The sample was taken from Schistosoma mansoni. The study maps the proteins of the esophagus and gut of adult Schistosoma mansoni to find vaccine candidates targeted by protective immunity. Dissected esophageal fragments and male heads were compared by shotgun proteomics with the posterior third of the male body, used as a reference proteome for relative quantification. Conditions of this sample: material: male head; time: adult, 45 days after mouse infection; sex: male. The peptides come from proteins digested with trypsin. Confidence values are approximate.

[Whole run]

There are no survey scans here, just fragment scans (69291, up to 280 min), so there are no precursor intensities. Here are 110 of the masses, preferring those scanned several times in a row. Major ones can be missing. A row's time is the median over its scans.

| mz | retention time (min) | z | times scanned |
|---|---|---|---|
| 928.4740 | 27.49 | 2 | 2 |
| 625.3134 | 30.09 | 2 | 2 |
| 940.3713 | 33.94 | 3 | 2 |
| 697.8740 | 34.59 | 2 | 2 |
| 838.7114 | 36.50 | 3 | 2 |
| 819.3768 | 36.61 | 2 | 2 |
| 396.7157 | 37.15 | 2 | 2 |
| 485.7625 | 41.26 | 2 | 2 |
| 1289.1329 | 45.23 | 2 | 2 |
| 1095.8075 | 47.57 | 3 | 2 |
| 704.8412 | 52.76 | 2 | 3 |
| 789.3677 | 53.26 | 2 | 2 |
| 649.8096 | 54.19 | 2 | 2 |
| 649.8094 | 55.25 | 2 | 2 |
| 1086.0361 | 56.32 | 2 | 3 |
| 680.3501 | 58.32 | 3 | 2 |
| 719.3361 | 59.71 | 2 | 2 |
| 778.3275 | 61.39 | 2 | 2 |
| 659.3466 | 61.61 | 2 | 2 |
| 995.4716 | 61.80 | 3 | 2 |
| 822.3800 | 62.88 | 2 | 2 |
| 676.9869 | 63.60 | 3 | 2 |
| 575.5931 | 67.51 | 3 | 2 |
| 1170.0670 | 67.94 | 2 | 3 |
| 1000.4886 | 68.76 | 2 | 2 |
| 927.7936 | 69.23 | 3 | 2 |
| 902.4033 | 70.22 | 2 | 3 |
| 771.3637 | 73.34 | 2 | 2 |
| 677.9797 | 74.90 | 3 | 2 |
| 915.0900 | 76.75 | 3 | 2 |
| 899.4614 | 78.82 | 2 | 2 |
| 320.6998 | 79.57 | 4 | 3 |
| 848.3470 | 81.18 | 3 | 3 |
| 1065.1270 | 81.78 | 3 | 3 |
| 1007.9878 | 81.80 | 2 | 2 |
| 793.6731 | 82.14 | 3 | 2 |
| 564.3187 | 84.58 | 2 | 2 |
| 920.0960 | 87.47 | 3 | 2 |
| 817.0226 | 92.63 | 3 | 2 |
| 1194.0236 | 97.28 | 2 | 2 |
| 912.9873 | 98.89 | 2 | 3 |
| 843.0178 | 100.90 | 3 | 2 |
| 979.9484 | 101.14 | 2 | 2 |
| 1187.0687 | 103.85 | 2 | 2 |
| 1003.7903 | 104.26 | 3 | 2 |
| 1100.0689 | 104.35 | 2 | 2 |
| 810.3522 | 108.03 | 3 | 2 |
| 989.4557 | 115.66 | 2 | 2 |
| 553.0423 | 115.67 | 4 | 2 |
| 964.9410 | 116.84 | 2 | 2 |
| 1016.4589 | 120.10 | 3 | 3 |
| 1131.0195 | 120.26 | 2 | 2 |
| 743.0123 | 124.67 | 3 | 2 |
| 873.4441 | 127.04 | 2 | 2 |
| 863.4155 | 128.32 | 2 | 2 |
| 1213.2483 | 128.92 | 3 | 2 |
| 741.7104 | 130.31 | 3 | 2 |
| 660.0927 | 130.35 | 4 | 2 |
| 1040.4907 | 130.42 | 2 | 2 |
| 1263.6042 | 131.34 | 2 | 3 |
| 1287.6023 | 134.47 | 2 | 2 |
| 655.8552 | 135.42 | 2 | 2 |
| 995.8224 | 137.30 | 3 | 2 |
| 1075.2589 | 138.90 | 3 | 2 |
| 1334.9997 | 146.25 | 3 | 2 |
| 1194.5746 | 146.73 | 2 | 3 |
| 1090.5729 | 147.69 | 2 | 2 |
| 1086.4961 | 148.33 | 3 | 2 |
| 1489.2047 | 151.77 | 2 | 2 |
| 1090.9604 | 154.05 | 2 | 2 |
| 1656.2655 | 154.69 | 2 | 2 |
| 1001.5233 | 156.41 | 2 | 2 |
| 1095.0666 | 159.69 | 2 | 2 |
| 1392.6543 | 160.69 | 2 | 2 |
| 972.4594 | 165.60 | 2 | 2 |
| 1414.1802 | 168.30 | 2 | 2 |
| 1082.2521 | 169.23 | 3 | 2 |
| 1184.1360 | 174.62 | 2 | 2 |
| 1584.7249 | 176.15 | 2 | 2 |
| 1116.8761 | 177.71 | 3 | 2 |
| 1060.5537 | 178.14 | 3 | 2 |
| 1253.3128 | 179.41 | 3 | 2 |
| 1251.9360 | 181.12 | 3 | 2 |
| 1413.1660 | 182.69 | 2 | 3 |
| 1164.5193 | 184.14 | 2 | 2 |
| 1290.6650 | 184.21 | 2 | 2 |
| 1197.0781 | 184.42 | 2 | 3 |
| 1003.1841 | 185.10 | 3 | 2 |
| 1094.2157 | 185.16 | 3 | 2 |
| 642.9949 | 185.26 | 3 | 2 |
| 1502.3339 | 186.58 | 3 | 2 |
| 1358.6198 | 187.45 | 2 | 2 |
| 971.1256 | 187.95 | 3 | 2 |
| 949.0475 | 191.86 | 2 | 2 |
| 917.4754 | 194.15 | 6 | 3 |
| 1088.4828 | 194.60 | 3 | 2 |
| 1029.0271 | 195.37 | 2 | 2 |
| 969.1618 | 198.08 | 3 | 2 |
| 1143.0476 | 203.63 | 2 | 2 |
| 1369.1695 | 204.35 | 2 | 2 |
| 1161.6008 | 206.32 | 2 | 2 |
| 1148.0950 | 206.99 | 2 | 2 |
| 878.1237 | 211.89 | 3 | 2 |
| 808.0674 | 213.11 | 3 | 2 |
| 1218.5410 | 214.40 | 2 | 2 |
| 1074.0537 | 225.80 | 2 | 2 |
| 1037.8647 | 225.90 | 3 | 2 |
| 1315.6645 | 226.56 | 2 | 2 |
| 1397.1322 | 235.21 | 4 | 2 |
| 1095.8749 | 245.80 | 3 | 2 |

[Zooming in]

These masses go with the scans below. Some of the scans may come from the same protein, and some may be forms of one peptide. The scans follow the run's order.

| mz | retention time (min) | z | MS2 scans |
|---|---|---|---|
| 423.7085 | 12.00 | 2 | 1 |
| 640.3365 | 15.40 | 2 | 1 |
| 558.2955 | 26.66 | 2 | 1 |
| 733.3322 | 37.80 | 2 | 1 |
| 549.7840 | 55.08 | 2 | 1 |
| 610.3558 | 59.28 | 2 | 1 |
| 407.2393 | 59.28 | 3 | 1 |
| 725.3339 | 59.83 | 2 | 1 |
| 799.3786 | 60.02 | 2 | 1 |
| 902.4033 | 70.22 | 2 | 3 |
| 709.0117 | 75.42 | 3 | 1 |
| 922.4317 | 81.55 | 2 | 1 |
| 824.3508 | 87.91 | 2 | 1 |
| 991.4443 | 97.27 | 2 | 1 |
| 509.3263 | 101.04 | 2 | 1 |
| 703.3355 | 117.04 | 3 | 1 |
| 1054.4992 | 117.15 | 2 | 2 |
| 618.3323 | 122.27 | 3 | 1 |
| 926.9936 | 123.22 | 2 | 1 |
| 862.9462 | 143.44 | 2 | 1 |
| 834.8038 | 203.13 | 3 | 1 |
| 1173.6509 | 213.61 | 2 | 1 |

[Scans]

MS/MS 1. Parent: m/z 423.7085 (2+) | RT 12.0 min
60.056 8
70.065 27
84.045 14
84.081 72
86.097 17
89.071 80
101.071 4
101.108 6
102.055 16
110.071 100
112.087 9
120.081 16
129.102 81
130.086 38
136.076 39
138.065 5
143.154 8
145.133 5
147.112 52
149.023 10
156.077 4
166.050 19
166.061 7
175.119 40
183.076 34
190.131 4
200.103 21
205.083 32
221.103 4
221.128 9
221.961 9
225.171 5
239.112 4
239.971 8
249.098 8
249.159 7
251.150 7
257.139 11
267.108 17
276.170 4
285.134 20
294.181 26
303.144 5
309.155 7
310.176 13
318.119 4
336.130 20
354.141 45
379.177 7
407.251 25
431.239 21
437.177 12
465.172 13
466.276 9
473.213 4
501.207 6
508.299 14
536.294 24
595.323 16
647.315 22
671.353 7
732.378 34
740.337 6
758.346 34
Best hit: AQSEHFK
P(correct): 90%
Explained peaks: H immonium (110.071) | y1-H2O+ (129.102) | K-NH3 immonium (84.081) | y1+ (147.112) | int. SEH (354.141) | y1-NH3+ (130.086) | b2-NH3+ (183.076) | y6-NH3+ (758.346) | y2+ (294.181) | y5+ (647.315) | y3+ (431.239) | b2+ (200.103) | int. SEH-H2O (336.130) | E immonium (102.055) | F immonium (120.081) | E-H2O immonium (84.045) | int. SEHF (501.207) | K immonium (101.108) | Q immonium (101.071) | y2-H2O+ (276.170)

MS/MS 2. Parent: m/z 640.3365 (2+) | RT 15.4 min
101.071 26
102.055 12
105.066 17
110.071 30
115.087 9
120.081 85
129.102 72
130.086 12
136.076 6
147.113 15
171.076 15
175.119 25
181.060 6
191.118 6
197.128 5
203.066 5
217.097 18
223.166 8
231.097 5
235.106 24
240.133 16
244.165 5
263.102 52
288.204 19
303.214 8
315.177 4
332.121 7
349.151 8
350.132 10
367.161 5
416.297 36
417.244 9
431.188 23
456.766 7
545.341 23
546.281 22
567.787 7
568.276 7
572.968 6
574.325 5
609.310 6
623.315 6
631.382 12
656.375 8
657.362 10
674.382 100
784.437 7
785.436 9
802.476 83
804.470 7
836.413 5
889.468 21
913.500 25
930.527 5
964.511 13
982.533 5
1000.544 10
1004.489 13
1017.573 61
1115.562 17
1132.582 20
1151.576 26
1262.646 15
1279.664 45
Best hit: FDSQKEELRK
P(correct): 99%
Explained peaks: y5+ (674.382) | F immonium (120.081) | y6+ (802.476) | y1-H2O+ (129.102) | y8+ (1017.573) | b2+ (263.102) | precursor+ (1279.664) | y3+ (416.297) | Q immonium (101.071) | y7-NH3+ (913.500) | a2+ (235.106) | y4+ (545.341) | y9+ (1132.582) | y1+ (147.113) | y1-NH3+ (130.086) | E immonium (102.055) | y5-NH3+ (657.362) | y8-NH3+ (1000.544) | b3+ (350.132) | y5-H2O+ (656.375) | y2+ (303.214) | b3-H2O+ (332.121) | y7-H2O++ (456.766) | int. DS (203.066) | y7+ (930.527)

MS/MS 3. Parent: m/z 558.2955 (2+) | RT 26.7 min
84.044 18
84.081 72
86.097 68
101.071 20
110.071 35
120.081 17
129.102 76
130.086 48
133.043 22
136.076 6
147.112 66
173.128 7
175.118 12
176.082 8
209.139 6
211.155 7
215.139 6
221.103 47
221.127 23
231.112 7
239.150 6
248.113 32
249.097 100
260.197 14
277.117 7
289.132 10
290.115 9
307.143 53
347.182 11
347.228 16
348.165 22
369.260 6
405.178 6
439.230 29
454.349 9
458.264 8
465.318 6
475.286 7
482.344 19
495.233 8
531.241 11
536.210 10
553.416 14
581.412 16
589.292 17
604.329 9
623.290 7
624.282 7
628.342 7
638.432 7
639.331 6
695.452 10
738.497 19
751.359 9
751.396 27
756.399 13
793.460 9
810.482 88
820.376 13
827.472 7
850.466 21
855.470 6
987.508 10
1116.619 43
Best hit: QHVFEQSLK
P(correct): 99%
Explained peaks: b2-NH3+ (249.097) | y1-H2O+ (129.102) | K-NH3 immonium (84.081) | L/I immonium (86.097) | y1+ (147.112) | y1-NH3+ (130.086) | H immonium (110.071) | b2-H2O+ (248.113) | y6+ (751.396) | b3-NH3+ (348.165) | y7+ (850.466) | a1+ (101.071) | E-H2O immonium (84.044) | F immonium (120.081) | y3+ (347.228) | y2+ (260.197) | b3-H2O+ (347.182) | y5+ (604.329) | b4-NH3+ (495.233) | y4-NH3+ (458.264) | b5-H2O+ (623.290) | int. FE (277.117) | y4+ (475.286) | b5-NH3+ (624.282) | int. FEQ (405.178)

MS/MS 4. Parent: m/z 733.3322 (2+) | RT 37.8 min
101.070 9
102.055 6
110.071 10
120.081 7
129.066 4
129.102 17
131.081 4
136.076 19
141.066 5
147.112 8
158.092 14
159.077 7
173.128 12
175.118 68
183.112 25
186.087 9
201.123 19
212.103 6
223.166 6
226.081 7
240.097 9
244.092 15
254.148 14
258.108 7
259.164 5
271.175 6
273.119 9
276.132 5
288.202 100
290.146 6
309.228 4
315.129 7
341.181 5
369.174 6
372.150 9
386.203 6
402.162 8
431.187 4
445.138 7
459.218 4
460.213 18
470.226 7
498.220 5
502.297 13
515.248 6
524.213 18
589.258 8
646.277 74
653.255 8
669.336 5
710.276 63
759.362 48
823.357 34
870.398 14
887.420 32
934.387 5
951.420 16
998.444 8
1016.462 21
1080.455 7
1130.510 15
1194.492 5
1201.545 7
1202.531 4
Best hit: LSANEQLGESM[Oxidation]DR
P(correct): 99%
Explained peaks: y6-CH4SO+ (646.277) | y1+ (175.118) | y6+ (710.276) | y7-CH4SO+ (759.362) | y7+ (823.357) | y8-CH4SO+ (887.420) | b2-H2O+ (183.112) | y9-CH4SO+ (1016.462) | b2+ (201.123) | y4+ (524.213) | y4-CH4SO+ (460.213) | y8+ (951.420) | y10-CH4SO+ (1130.510) | b3-H2O+ (254.148) | y1-NH3+ (158.092) | a2+ (173.128) | int. NEQ (372.150) | y2-NH3+ (273.119) | Q immonium (101.070) | y5+ (653.255) | y5-CH4SO+ (589.258) | int. SANE (402.162) | int. ANE (315.129) | y9+ (1080.455) | y11-CH4SO+ (1201.545) | y2+ (290.146) | E immonium (102.055) | b5+ (515.248) | b4-NH3+ (369.174) | b4+ (386.203) | b5-NH3+ (498.220) | y8-NH3+ (934.387)

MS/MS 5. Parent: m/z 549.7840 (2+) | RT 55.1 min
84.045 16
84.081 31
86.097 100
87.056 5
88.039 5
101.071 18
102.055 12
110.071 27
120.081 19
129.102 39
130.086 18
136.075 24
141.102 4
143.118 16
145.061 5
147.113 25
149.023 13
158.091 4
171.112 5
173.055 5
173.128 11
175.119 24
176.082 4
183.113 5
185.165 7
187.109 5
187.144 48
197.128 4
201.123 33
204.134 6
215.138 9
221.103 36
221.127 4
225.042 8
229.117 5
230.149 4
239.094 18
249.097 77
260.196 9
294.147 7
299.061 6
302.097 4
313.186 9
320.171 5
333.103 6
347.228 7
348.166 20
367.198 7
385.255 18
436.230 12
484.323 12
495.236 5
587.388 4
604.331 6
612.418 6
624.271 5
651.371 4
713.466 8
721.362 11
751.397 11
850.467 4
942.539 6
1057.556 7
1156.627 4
Against scan 3, this peptide measures about 17.02 Da lighter. The peaks in common include that scan's y1+, y2+, y3+, y5+, y6+ and y7+.
Best hit: [Gln->pyro-Glu]-QHVFEQSLK
P(correct): 99%
Explained peaks: L/I immonium (86.097) | b2+ (249.097) | y1-H2O+ (129.102) | a2+ (221.103) | int. SL (201.123) | K-NH3 immonium (84.081) | H immonium (110.071) | y1+ (147.113) | b3+ (348.166) | F immonium (120.081) | y1-NH3+ (130.086) | Q immonium (101.071) | a1+ (84.045) | E immonium (102.055) | int. SL-CO (173.128) | y6+ (751.397) | y2+ (260.196) | y3+ (347.228) | y6-H2O++ (367.198) | y5+ (604.331) | int. SL-H2O (183.113) | b4+ (495.236) | b5+ (624.271) | a3+ (320.171) | y7+ (850.467)

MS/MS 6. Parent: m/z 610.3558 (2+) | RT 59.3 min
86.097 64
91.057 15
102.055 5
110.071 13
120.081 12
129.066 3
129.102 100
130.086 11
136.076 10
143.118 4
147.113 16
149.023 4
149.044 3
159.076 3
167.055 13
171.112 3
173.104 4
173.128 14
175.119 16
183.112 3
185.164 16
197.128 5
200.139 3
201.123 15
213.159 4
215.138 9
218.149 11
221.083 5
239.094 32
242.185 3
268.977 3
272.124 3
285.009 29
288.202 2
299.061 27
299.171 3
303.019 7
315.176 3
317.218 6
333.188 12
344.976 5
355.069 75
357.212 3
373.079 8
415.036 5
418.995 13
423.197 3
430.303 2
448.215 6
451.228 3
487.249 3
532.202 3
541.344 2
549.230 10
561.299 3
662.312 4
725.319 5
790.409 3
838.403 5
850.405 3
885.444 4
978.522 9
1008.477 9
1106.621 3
Best hit: LKDTFNALVAK
P(correct): 99%
Explained peaks: y1-H2O+ (129.102) | L/I immonium (86.097) | y1+ (147.113) | y2-NH3+ (201.123) | F immonium (120.081) | y2+ (218.149) | y1-NH3+ (130.086) | y9+ (978.522) | y3+ (317.218) | int. NAL (299.171) | b2+ (242.185) | y10+ (1106.621) | b7+ (790.409) | y2-H2O+ (200.139) | b3+ (357.212) | y4+ (430.303)

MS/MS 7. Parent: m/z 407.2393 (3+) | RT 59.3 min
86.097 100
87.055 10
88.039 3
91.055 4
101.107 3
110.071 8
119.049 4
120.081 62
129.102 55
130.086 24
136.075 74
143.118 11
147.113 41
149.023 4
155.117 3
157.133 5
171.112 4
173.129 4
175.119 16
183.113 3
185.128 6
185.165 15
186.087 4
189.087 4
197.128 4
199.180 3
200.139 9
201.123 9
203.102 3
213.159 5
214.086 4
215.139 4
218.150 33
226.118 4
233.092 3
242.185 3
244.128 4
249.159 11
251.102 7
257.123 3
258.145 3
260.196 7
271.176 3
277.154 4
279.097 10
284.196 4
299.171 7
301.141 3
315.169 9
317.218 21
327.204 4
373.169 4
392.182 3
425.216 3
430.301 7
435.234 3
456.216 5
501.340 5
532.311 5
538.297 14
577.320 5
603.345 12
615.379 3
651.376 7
Same neutral mass as scan 6, in a different charge state and at about the same time. The peaks in common include that scan's b2+, y1+, y2+, y3+ and y4+.
Best hit: LKDTFNALVAK
P(correct): 99%
Explained peaks: L/I immonium (86.097) | F immonium (120.081) | y1-H2O+ (129.102) | y1+ (147.113) | y2+ (218.150) | y1-NH3+ (130.086) | y3+ (317.218) | int. LV-CO (185.165) | int. VA-CO (143.118) | N immonium (87.055) | y2-H2O+ (200.139) | y2-NH3+ (201.123) | y4+ (430.301) | int. NAL (299.171) | int. AL (185.128) | int. AL-CO (157.133) | int. LV (213.159) | y5+ (501.340) | int. VA (171.112) | int. KD (244.128) | int. ALV (284.196) | int. NA (186.087) | b2+ (242.185) | D immonium (88.039) | y6+ (615.379) | K immonium (101.107)

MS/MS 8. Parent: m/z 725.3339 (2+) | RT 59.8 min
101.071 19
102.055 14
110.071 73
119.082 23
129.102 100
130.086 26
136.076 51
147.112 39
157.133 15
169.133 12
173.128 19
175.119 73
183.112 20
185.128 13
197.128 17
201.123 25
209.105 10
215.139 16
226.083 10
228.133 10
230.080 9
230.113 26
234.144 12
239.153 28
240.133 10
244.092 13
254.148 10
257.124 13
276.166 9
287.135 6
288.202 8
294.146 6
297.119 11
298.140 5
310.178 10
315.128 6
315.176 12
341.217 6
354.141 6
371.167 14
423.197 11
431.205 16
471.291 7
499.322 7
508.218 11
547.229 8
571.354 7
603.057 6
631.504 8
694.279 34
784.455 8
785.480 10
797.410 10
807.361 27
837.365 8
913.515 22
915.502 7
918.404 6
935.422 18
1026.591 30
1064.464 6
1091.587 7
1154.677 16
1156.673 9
Against scan 4, the neutral mass is about 16.00 Da lighter. Shared peaks include that scan's b2+ and y1+. Shifted by that mass: that scan's y4+ to 508.218, y6+ to 694.279, y7+ to 807.361, y8+ to 935.422, y9+ to 1064.464.
Best hit: LSANEQLGESMDR
P(correct): 99%
Explained peaks: y1+ (175.119) | y6+ (694.279) | y7+ (807.361) | b2+ (201.123) | b2-H2O+ (183.112) | a2+ (173.128) | Q immonium (101.071) | y8+ (935.422) | E immonium (102.055) | y4+ (508.218) | int. ANE-H2O (297.119) | b3-H2O+ (254.148) | int. ANE (315.128) | y8-NH3+ (918.404) | y9+ (1064.464)

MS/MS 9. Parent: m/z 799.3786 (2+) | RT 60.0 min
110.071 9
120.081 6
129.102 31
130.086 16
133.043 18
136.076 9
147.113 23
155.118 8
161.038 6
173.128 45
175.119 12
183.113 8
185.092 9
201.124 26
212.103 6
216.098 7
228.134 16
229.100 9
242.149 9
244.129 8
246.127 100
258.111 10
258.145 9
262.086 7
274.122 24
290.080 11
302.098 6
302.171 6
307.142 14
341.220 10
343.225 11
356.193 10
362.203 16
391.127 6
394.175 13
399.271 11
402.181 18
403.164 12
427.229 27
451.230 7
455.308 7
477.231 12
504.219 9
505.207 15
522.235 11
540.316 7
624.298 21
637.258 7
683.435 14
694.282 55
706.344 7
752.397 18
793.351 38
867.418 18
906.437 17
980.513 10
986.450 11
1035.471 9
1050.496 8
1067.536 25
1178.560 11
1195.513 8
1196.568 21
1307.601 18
Best hit: C[Carbamidomethyl]LQESIDKFDSQK
P(correct): 99%
Explained peaks: a2+ (246.127) | y1-H2O+ (129.102) | y9+ (1067.536) | b2+ (274.122) | y1+ (147.113) | y10+ (1196.568) | y5+ (624.298) | y7+ (867.418) | y11-NH3+ (1307.601) | b3+ (402.181) | y6+ (752.397) | a1+ (133.043) | y3+ (362.203) | y1-NH3+ (130.086) | y4+ (477.231) | y10-H2O+ (1178.560) | y8+ (980.513) | y2-NH3+ (258.145) | F immonium (120.081)
Likely co-fragmented peptide: SITTC[Carbamidomethyl]ELVGDQSC[Carbamidomethyl]K (2+), giving b2+ (201.124) | b3+ (302.171) | y2+ (307.142) | y3+ (394.175) | y4+ (522.235) | y5+ (637.258) | y6+ (694.282) | y7+ (793.351) | y8+ (906.437) | y9+ (1035.471) | y10+ (1195.513)

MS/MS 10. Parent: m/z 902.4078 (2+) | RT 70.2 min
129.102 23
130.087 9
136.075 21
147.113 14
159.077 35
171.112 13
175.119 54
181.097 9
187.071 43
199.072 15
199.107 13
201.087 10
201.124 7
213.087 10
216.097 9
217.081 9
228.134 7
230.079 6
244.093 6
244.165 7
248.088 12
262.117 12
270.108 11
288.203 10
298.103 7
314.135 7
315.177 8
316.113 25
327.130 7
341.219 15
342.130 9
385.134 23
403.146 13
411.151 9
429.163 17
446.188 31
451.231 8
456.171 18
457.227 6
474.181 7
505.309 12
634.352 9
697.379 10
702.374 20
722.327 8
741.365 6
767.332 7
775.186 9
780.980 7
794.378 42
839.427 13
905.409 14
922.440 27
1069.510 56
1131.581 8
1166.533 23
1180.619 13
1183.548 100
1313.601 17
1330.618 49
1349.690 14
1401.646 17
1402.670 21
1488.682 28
Best hit: DAESAFNFQC[Carbamidomethyl]ETTKR
P(correct): 90%
Explained peaks: y9+ (1183.548) | y8+ (1069.510) | y1+ (175.119) | y10+ (1330.618) | b2+ (187.071) | y6+ (794.378) | a2+ (159.077) | a5+ (446.188) | y12+ (1488.682) | y7+ (922.440) | b3+ (316.113) | y9-NH3+ (1166.533) | b4-H2O+ (385.134) | b5-H2O+ (456.171) | y11+ (1401.646) | y10-NH3+ (1313.601) | int. ES-H2O (199.072) | y7-NH3+ (905.409) | b4+ (403.146) | y4+ (505.309) | int. FN (262.117) | int. AE (201.087) | y5+ (634.352) | int. ES (217.081) | b5+ (474.181) | b3-H2O+ (298.103)

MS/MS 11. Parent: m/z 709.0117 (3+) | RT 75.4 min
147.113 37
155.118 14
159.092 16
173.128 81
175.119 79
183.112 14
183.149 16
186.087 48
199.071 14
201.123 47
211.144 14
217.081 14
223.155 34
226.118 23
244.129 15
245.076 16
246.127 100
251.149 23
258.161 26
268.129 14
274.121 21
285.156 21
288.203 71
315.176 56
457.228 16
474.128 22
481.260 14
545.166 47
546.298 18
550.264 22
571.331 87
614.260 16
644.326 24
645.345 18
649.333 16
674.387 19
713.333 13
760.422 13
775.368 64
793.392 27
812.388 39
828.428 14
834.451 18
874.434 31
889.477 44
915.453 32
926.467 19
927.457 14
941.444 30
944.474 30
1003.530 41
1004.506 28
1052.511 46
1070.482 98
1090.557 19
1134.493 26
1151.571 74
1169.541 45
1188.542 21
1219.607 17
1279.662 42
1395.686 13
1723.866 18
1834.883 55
Relative to scan 9, this peptide measures about 527.27 Da heavier. Shared peaks include that scan's b2+. Moved by the same mass: that scan's y1+ to 674.387 (y5+ here), y3+ to 889.477 (y7+ here), y4+ to 1004.506 (y8+ here), y5+ to 1151.571 (y9+ here), y6+ to 1279.662 (y10+ here).
Best hit: C[Carbamidomethyl]LQESIDKFDSQKEELR
P(correct): 99%
Explained peaks: a2+ (246.127) | y1+ (175.119) | y9+ (1151.571) | y2+ (288.203) | y15-NH3+ (1834.883) | y7+ (889.477) | y10+ (1279.662) | y8+ (1004.506) | b2+ (274.121) | y5+ (674.387) | y15++ (926.467) | y4+ (546.298) | y14+ (1723.866) | b6-H2O+ (713.333)

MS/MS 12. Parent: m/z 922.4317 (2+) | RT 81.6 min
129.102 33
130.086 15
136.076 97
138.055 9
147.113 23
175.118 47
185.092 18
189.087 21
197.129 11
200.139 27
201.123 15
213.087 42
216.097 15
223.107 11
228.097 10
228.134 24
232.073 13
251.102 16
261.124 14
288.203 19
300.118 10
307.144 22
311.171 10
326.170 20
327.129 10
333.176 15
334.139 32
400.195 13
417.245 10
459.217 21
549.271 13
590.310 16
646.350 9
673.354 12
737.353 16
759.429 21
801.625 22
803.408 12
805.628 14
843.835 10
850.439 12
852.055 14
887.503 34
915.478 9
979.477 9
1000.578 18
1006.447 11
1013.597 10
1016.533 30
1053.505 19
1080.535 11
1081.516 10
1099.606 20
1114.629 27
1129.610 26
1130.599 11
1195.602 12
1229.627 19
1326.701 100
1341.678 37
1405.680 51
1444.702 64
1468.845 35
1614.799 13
Best hit: TSYSPDLTELM[Oxidation]KEGEK
P(correct): 99%
Explained peaks: Y immonium (136.076) | y12+ (1405.680) | y1-H2O+ (129.102) | b3-H2O+ (334.139) | y9-CH4SO+ (1016.533) | y10-CH4SO+ (1129.610) | y1+ (147.113) | b2+ (189.087) | int. PDL (326.170) | y5+ (590.310) | y6+ (737.353) | y1-NH3+ (130.086) | y3+ (333.176) | y7+ (850.439) | y6-CH4SO+ (673.354) | y9+ (1080.535) | int. SPD (300.118) | y8-CH4SO+ (915.478) | y8+ (979.477)

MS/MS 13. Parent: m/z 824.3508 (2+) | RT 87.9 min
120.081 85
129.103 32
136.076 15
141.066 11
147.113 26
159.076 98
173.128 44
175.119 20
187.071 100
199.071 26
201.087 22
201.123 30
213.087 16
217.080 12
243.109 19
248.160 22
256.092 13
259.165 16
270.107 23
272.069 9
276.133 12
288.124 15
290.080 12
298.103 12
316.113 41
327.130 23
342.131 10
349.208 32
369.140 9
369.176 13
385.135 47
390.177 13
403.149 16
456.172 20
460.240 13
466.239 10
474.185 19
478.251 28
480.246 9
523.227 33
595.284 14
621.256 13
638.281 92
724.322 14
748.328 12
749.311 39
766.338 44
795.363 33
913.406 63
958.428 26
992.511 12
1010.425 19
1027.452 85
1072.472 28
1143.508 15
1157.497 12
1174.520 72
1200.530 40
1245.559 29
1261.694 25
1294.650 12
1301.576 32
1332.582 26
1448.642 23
Relative to scan 10, this peptide measures about 156.11 Da lighter. Recurring here: scan 10's b2+, b3+, b4+ and b5+. Moved by the same mass: scan 10's y5+ to 478.251 (y4+ here), y7+ to 766.338 (y6+ here), y8+ to 913.406 (y7+ here), y9+ to 1027.452 (y8+ here), y10+ to 1174.520 (y9+ here).
Best hit: DAESAFNFQC[Carbamidomethyl]ETTK
P(correct): 99%
Explained peaks: b2+ (187.071) | a2+ (159.076) | y5+ (638.281) | F immonium (120.081) | y8+ (1027.452) | y9+ (1174.520) | y7+ (913.406) | b4-H2O+ (385.135) | y6+ (766.338) | b3+ (316.113) | y6-NH3+ (749.311) | y3+ (349.208) | y1-H2O+ (129.103) | y10+ (1245.559) | y4+ (478.251) | int. ES-H2O (199.071) | y11+ (1332.582) | y1+ (147.113) | y2+ (248.160) | int. AE (201.087) | b5-H2O+ (456.172) | b5+ (474.185) | b9+ (1010.425) | b4+ (403.149) | y4-H2O+ (460.240) | int. NFQ (390.177) | b6+ (621.256) | int. C[Carbamidomethyl]E (290.080) | b3-H2O+ (298.103) | y6-H2O+ (748.328) | y9-NH3+ (1157.497) | int. FQ (276.133) | int. ES (217.080) | int. C[Carbamidomethyl]E-H2O (272.069)
Likely co-fragmented peptide: TVFTGANYAEEYQR (2+), giving y1+ (175.119) | b2+ (201.123) | y3+ (466.239) | y4+ (595.284) | y5+ (724.322) | y6+ (795.363) | y7+ (958.428) | y8+ (1072.472) | y9+ (1143.508) | y10+ (1200.530) | y11+ (1301.576) | y12+ (1448.642)

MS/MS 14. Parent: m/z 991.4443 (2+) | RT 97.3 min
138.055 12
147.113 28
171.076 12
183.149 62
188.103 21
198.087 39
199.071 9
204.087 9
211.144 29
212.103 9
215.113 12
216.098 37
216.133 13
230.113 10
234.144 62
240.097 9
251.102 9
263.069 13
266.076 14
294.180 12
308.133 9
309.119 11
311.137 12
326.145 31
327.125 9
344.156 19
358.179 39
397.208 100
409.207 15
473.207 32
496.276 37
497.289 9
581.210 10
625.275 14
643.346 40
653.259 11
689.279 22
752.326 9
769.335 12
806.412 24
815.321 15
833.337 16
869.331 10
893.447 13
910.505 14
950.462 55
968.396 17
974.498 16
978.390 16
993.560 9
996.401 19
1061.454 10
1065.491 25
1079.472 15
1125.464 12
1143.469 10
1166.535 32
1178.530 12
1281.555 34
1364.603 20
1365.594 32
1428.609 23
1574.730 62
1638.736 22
Best hit: no confident match

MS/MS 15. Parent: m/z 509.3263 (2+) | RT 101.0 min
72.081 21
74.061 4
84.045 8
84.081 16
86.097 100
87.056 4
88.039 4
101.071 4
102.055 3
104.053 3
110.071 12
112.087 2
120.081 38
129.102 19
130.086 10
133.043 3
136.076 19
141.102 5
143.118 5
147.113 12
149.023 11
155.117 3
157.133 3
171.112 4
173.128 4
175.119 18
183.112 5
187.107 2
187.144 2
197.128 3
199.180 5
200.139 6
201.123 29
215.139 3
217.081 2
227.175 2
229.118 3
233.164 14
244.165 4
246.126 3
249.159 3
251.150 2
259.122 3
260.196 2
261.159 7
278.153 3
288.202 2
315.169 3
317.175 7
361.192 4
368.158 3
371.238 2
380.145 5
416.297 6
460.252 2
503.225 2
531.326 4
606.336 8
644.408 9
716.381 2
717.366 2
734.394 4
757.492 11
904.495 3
Best hit: FLLLDLKR
P(correct): 99%
Explained peaks: L/I immonium (86.097) | F immonium (120.081) | y1+ (175.119) | K-NH3 immonium (84.081) | a2+ (233.164) | y6+ (757.492) | y5+ (644.408) | b2+ (261.159) | y3+ (416.297) | D immonium (88.039) | y4+ (531.326) | R-NH3 immonium (112.087)

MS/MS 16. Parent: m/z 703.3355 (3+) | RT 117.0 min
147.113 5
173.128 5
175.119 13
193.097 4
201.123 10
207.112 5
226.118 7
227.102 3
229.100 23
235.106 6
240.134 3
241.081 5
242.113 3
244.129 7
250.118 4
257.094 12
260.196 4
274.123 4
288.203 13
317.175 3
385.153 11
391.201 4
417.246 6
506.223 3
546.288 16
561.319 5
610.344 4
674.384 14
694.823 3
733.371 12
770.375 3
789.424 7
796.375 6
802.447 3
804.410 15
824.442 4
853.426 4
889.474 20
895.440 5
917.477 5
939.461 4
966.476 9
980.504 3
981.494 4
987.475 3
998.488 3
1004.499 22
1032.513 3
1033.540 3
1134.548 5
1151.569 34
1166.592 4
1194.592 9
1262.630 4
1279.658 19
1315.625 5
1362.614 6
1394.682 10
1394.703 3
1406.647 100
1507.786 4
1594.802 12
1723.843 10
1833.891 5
Compared with scan 11, this peptide measures about 17.03 Da lighter. The peaks in common include that scan's y2+, y4+, y5+, y7+, y8+, y9+, y10+ and y14+.
Best hit: C[Carbamidomethyl]LQ[Ammonia-loss]ESIDKFDSQKEELR
P(correct): 75%
Explained peaks: y9+ (1151.569) | y8+ (1004.499) | y7+ (889.474) | y10+ (1279.658) | y4+ (546.288) | y5+ (674.384) | y1+ (175.119) | y2+ (288.203) | y13+ (1594.802) | b3+ (385.153) | y11+ (1394.682) | y14+ (1723.843) | y3+ (417.246) | y9-NH3+ (1134.548) | b2+ (274.123) | y14-H2O++ (853.426) | y10-NH3+ (1262.630) | y12+ (1507.786) | y8-NH3+ (987.475) | y6+ (802.447) | int. DKFD (506.223)

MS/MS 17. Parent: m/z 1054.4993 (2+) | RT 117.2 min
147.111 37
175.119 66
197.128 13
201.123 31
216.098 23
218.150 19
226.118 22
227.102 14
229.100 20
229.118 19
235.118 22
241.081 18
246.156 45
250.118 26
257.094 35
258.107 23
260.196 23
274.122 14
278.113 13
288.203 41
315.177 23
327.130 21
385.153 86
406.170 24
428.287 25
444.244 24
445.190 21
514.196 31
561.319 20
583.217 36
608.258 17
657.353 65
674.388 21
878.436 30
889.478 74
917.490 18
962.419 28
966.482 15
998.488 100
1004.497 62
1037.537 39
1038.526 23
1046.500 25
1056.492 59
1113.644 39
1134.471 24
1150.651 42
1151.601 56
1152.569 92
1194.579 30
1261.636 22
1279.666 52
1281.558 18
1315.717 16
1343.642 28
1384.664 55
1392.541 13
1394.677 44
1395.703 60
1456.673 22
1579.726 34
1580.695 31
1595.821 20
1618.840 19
Compared with scan 11, the neutral mass is about 17.03 Da lighter. Recurring here: that scan's y1+, y2+, y5+, y7+, y8+ and y10+. Shifted by that mass: that scan's b2+ to 257.094.
Best hit: C[Pyro-carbamidomethyl]LQESIDKFDSQKEELR
P(correct): 75%
Explained peaks: b3+ (385.153) | y7+ (889.478) | y1+ (175.119) | y5-NH3+ (657.353) | y8+ (1004.497) | y10+ (1279.666) | y11+ (1394.677) | y2+ (288.203) | b5-H2O+ (583.217) | b2+ (257.094) | b4+ (514.196) | int. SIDK (444.244) | y10-H2O+ (1261.636) | int. ESID (445.190) | y5+ (674.388) | a2+ (229.100)

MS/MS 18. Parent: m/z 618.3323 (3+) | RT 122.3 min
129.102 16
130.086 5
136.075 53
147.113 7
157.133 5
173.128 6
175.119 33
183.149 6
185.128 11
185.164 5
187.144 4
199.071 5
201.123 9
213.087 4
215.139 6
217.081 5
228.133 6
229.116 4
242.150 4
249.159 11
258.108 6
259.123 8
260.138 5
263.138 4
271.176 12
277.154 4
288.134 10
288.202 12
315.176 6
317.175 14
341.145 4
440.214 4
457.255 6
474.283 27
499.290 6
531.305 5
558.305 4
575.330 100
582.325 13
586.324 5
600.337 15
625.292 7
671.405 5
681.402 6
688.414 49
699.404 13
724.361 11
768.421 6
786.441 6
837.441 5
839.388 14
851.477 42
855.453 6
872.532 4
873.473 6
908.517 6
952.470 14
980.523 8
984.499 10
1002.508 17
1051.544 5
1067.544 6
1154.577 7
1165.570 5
Best hit: KLQETVSSEYITWLR
P(correct): 99%
Explained peaks: y4+ (575.330) | Y immonium (136.075) | y5+ (688.414) | y6+ (851.477) | y1+ (175.119) | y3+ (474.283) | b9+ (1002.508) | b5+ (600.337) | b5-H2O+ (582.325) | b6+ (699.404) | y2-NH3+ (271.176) | y2+ (288.202) | int. YI-CO (249.159) | b9-H2O+ (984.499) | int. TW (288.134) | int. TV (201.123) | y7+ (980.523) | y9+ (1154.577) | y8+ (1067.544) | int. QE (258.108) | int. TV-CO (173.128) | b4+ (499.290) | b8-H2O+ (855.453) | b6-H2O+ (681.402) | y3-NH3+ (457.255) | b7-H2O+ (768.421) | b7+ (786.441) | int. IT (215.139) | b8+ (873.473) | int. SE-H2O (199.071) | int. TW-CO (260.138) | b10+ (1165.570) | a6+ (671.405) | int. SE (217.081) | y4-NH3+ (558.305) | int. IT-CO (187.144) | int. LQ (242.150) | int. YI (277.154)

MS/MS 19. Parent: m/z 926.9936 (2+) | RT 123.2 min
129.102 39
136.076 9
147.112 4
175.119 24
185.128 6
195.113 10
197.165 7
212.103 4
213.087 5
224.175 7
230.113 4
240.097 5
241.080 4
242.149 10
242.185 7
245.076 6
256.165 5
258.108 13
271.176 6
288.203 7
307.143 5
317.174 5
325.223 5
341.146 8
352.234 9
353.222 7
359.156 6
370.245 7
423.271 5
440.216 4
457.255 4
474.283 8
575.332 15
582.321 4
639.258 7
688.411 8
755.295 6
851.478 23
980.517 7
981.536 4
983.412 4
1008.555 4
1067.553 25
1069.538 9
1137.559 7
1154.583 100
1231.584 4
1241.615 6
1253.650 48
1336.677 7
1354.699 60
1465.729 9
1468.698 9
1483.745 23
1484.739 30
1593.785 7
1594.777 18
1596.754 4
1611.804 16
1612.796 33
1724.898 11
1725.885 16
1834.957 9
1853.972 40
Same neutral mass as scan 18, in a different charge state. Recurring here: that scan's y2+, y3+, y4+, y5+, y6+, y7+, y8+ and y9+.
Best hit: KLQETVSSEYITWLR
P(correct): 99%
Explained peaks: y9+ (1154.583) | y11+ (1354.699) | y10+ (1253.650) | y12+ isotope (1484.739) | y8+ (1067.553) | y1+ (175.119) | y6+ (851.478) | y12+ (1483.745) | y13-NH3+ (1594.777) | y13+ (1611.804) | y4+ (575.332) | int. QE (258.108) | y14+ (1724.898) | int. LQ (242.149) | b3-H2O+ (352.234) | y12-H2O+ (1465.729) | Y immonium (136.076) | y5+ (688.411) | int. QET-H2O (341.146) | y3+ (474.283) | y13-H2O+ (1593.785) | y7+ (980.517) | b2+ (242.185) | y9-NH3+ (1137.559) | y2+ (288.203) | b3-NH3+ (353.222) | y11-H2O+ (1336.677) | b2-H2O+ (224.175) | b3+ (370.245) | int. QET (359.156) | y2-NH3+ (271.176) | int. QE-H2O (240.097) | y3-NH3+ (457.255) | int. QE-CO (230.113) | b5-H2O+ (582.321)

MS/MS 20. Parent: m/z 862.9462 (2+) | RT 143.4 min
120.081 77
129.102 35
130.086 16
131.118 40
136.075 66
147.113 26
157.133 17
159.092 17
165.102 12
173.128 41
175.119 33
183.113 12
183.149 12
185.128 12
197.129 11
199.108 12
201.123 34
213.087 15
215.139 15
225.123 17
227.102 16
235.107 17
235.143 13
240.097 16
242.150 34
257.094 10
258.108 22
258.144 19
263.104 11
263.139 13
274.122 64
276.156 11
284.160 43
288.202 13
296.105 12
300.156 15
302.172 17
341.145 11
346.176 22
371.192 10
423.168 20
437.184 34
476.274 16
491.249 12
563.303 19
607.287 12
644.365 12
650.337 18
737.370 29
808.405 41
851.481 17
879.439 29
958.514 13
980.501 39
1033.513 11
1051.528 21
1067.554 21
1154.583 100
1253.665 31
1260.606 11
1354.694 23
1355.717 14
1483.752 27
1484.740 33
Compared with scan 19, this peptide measures about 128.09 Da lighter. Shared peaks include that scan's y1+, y2+, y6+, y8+, y9+, y10+, y11+ and y12+. Moved by the same mass: scan 19's b3+ to 242.150 (b2+ here).
Best hit: LQETVSSEYITWLR
P(correct): 99%
Explained peaks: y9+ (1154.583) | Y immonium (136.075) | b2+ (242.150) | y1+ (175.119) | y10+ (1253.665) | y12+ (1483.752) | y11+ (1354.694) | y8+ (1067.554) | W immonium (159.092) | b2-NH3+ (225.123) | y6+ (851.481) | y2+ (288.202) | b3+ (371.192)

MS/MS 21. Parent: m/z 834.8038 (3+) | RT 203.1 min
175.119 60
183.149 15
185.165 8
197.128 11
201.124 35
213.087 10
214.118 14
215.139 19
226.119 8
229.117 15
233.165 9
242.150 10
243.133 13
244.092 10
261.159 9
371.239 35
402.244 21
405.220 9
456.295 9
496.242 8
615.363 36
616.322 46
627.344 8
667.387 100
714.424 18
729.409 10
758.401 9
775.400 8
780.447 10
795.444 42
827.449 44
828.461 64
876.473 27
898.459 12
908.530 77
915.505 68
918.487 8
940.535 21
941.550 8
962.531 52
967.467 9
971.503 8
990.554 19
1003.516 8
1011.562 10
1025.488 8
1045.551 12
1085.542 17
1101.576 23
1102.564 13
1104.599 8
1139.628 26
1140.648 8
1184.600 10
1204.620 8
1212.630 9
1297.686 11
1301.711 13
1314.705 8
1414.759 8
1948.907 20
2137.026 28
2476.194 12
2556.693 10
Best hit: RNWAVSILAQLENVIQPNPALR
P(correct): 99%
Explained peaks: y6+ (667.387) | y8+ (908.530) | y1+ (175.119) | b7+ (827.449) | y7+ (795.444) | b10+ (1139.628) | b8+ (940.535) | b3++ (229.117) | b9+ (1011.562) | b7-H2O++ (405.220) | y4+ (456.295)

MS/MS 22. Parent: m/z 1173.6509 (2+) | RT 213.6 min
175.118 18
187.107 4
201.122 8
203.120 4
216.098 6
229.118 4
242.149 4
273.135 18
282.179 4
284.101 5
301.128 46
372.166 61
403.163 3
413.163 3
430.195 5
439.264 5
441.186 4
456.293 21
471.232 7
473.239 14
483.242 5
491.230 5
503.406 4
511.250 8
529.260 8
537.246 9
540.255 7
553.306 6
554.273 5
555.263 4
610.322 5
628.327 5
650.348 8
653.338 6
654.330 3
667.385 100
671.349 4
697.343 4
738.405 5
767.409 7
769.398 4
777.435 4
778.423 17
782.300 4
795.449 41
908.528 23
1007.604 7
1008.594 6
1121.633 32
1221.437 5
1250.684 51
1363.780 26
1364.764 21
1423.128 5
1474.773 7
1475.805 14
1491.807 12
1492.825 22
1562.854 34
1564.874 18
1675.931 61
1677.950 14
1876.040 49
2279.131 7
Compared with scan 21, this peptide measures about 156.10 Da lighter. Shared peaks include scan 21's y1+, y4+, y6+, y7+ and y8+. Moved by the same mass: scan 21's b7+ to 671.349 (b6+ here).
Best hit: NWAVSILAQLENVIQPNPALR
P(correct): 99%
Explained peaks: y6+ (667.385) | b3+ (372.166) | y15+ (1675.931) | y11+ (1250.684) | y17+ (1876.040) | b2+ (301.128) | y7+ (795.449) | y14+ (1562.854) | y10+ (1121.633) | y12+ (1363.780) | y8+ (908.528) | y4+ (456.293) | a2+ (273.135) | y1+ (175.118) | y7-NH3+ (778.423) | y13+ (1491.807) | int. SI (201.122) | b7-NH3+ (767.409) | y13-NH3+ (1474.773) | b4+ (471.232) | y9+ (1007.604) | b5-H2O+ (540.255) | y5-NH3+ (553.306) | b6-H2O+ (653.338) | y4-NH3+ (439.264) | b2-NH3+ (284.101) | int. QL (242.149) | int. PAL (282.179) | int. VS (187.107) | b6+ (671.349) | b6-NH3+ (654.330)

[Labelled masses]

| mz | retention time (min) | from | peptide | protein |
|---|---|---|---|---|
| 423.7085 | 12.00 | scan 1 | AQSEHFK | Sh3 domain grb2-like protein B1 (Endophilin B1) (G4V6X1) |
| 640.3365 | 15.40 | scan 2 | FDSQKEELRK | Sh3 domain grb2-like protein B1 (Endophilin B1) (G4V6X1) |
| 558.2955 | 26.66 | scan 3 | QHVFEQSLK | Sh3 domain grb2-like protein B1 (Endophilin B1) (G4V6X1) |
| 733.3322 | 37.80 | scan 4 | LSANEQLGESM[Oxidation]DR | Sh3 domain grb2-like protein B1 (Endophilin B1) (G4V6X1) |
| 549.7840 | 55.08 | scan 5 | [Gln->pyro-Glu]-QHVFEQSLK | Sh3 domain grb2-like protein B1 (Endophilin B1) (G4V6X1) |
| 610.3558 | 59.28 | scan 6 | LKDTFNALVAK | 13 kDa tegumental antigen Sm13 (Q94759) |
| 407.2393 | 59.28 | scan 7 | LKDTFNALVAK | 13 kDa tegumental antigen Sm13 (Q94759) |
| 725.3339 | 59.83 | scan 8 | LSANEQLGESMDR | Sh3 domain grb2-like protein B1 (Endophilin B1) (G4V6X1) |
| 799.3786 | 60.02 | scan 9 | C[Carbamidomethyl]LQESIDKFDSQK | Sh3 domain grb2-like protein B1 (Endophilin B1) (G4V6X1) |
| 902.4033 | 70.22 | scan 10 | DAESAFNFQC[Carbamidomethyl]ETTKR | Sh3 domain grb2-like protein B1 (Endophilin B1) (G4V6X1) |
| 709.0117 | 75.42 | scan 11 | C[Carbamidomethyl]LQESIDKFDSQKEELR | Sh3 domain grb2-like protein B1 (Endophilin B1) (G4V6X1) |
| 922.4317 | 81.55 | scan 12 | TSYSPDLTELM[Oxidation]KEGEK | Sh3 domain grb2-like protein B1 (Endophilin B1) (G4V6X1) |
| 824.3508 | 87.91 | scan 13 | DAESAFNFQC[Carbamidomethyl]ETTK | Sh3 domain grb2-like protein B1 (Endophilin B1) (G4V6X1) |
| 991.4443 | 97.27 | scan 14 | not assigned | - |
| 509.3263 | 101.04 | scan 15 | FLLLDLKR | 13 kDa tegumental antigen Sm13 (Q94759) |
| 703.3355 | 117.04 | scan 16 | C[Carbamidomethyl]LQ[Ammonia-loss]ESIDKFDSQKEELR (uncertain) | Sh3 domain grb2-like protein B1 (Endophilin B1) (G4V6X1), if the peptide is right |
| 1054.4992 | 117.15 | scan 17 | C[Pyro-carbamidomethyl]LQESIDKFDSQKEELR (uncertain) | Sh3 domain grb2-like protein B1 (Endophilin B1) (G4V6X1), if the peptide is right |
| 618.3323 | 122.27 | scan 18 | KLQETVSSEYITWLR | Sh3 domain grb2-like protein B1 (Endophilin B1) (G4V6X1) |
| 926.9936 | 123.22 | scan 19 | KLQETVSSEYITWLR | Sh3 domain grb2-like protein B1 (Endophilin B1) (G4V6X1) |
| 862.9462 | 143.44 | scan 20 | LQETVSSEYITWLR | Sh3 domain grb2-like protein B1 (Endophilin B1) (G4V6X1) |
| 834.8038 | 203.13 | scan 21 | RNWAVSILAQLENVIQPNPALR | Sh3 domain grb2-like protein B1 (Endophilin B1) (G4V6X1) |
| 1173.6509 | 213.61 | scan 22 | NWAVSILAQLENVIQPNPALR | Sh3 domain grb2-like protein B1 (Endophilin B1) (G4V6X1) |

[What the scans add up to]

- Scans 1, 2, 3, 4, 5, 8, 9, 10, 11, 12, 13, 18, 19, 20, 21 and 22: 13 peptides of Sh3 domain grb2-like protein B1 (Endophilin B1) (G4V6X1). These scans cover residues 31-46, 48-69, 85-97, 131-145, 184-225 and 229-235 of its 248 residues. Scans 16 and 17 may belong here too.
- Scans 6, 7 and 15: 2 peptides of 13 kDa tegumental antigen Sm13 (Q94759). These scans cover residues 48-55 and 60-70 of its 105 residues.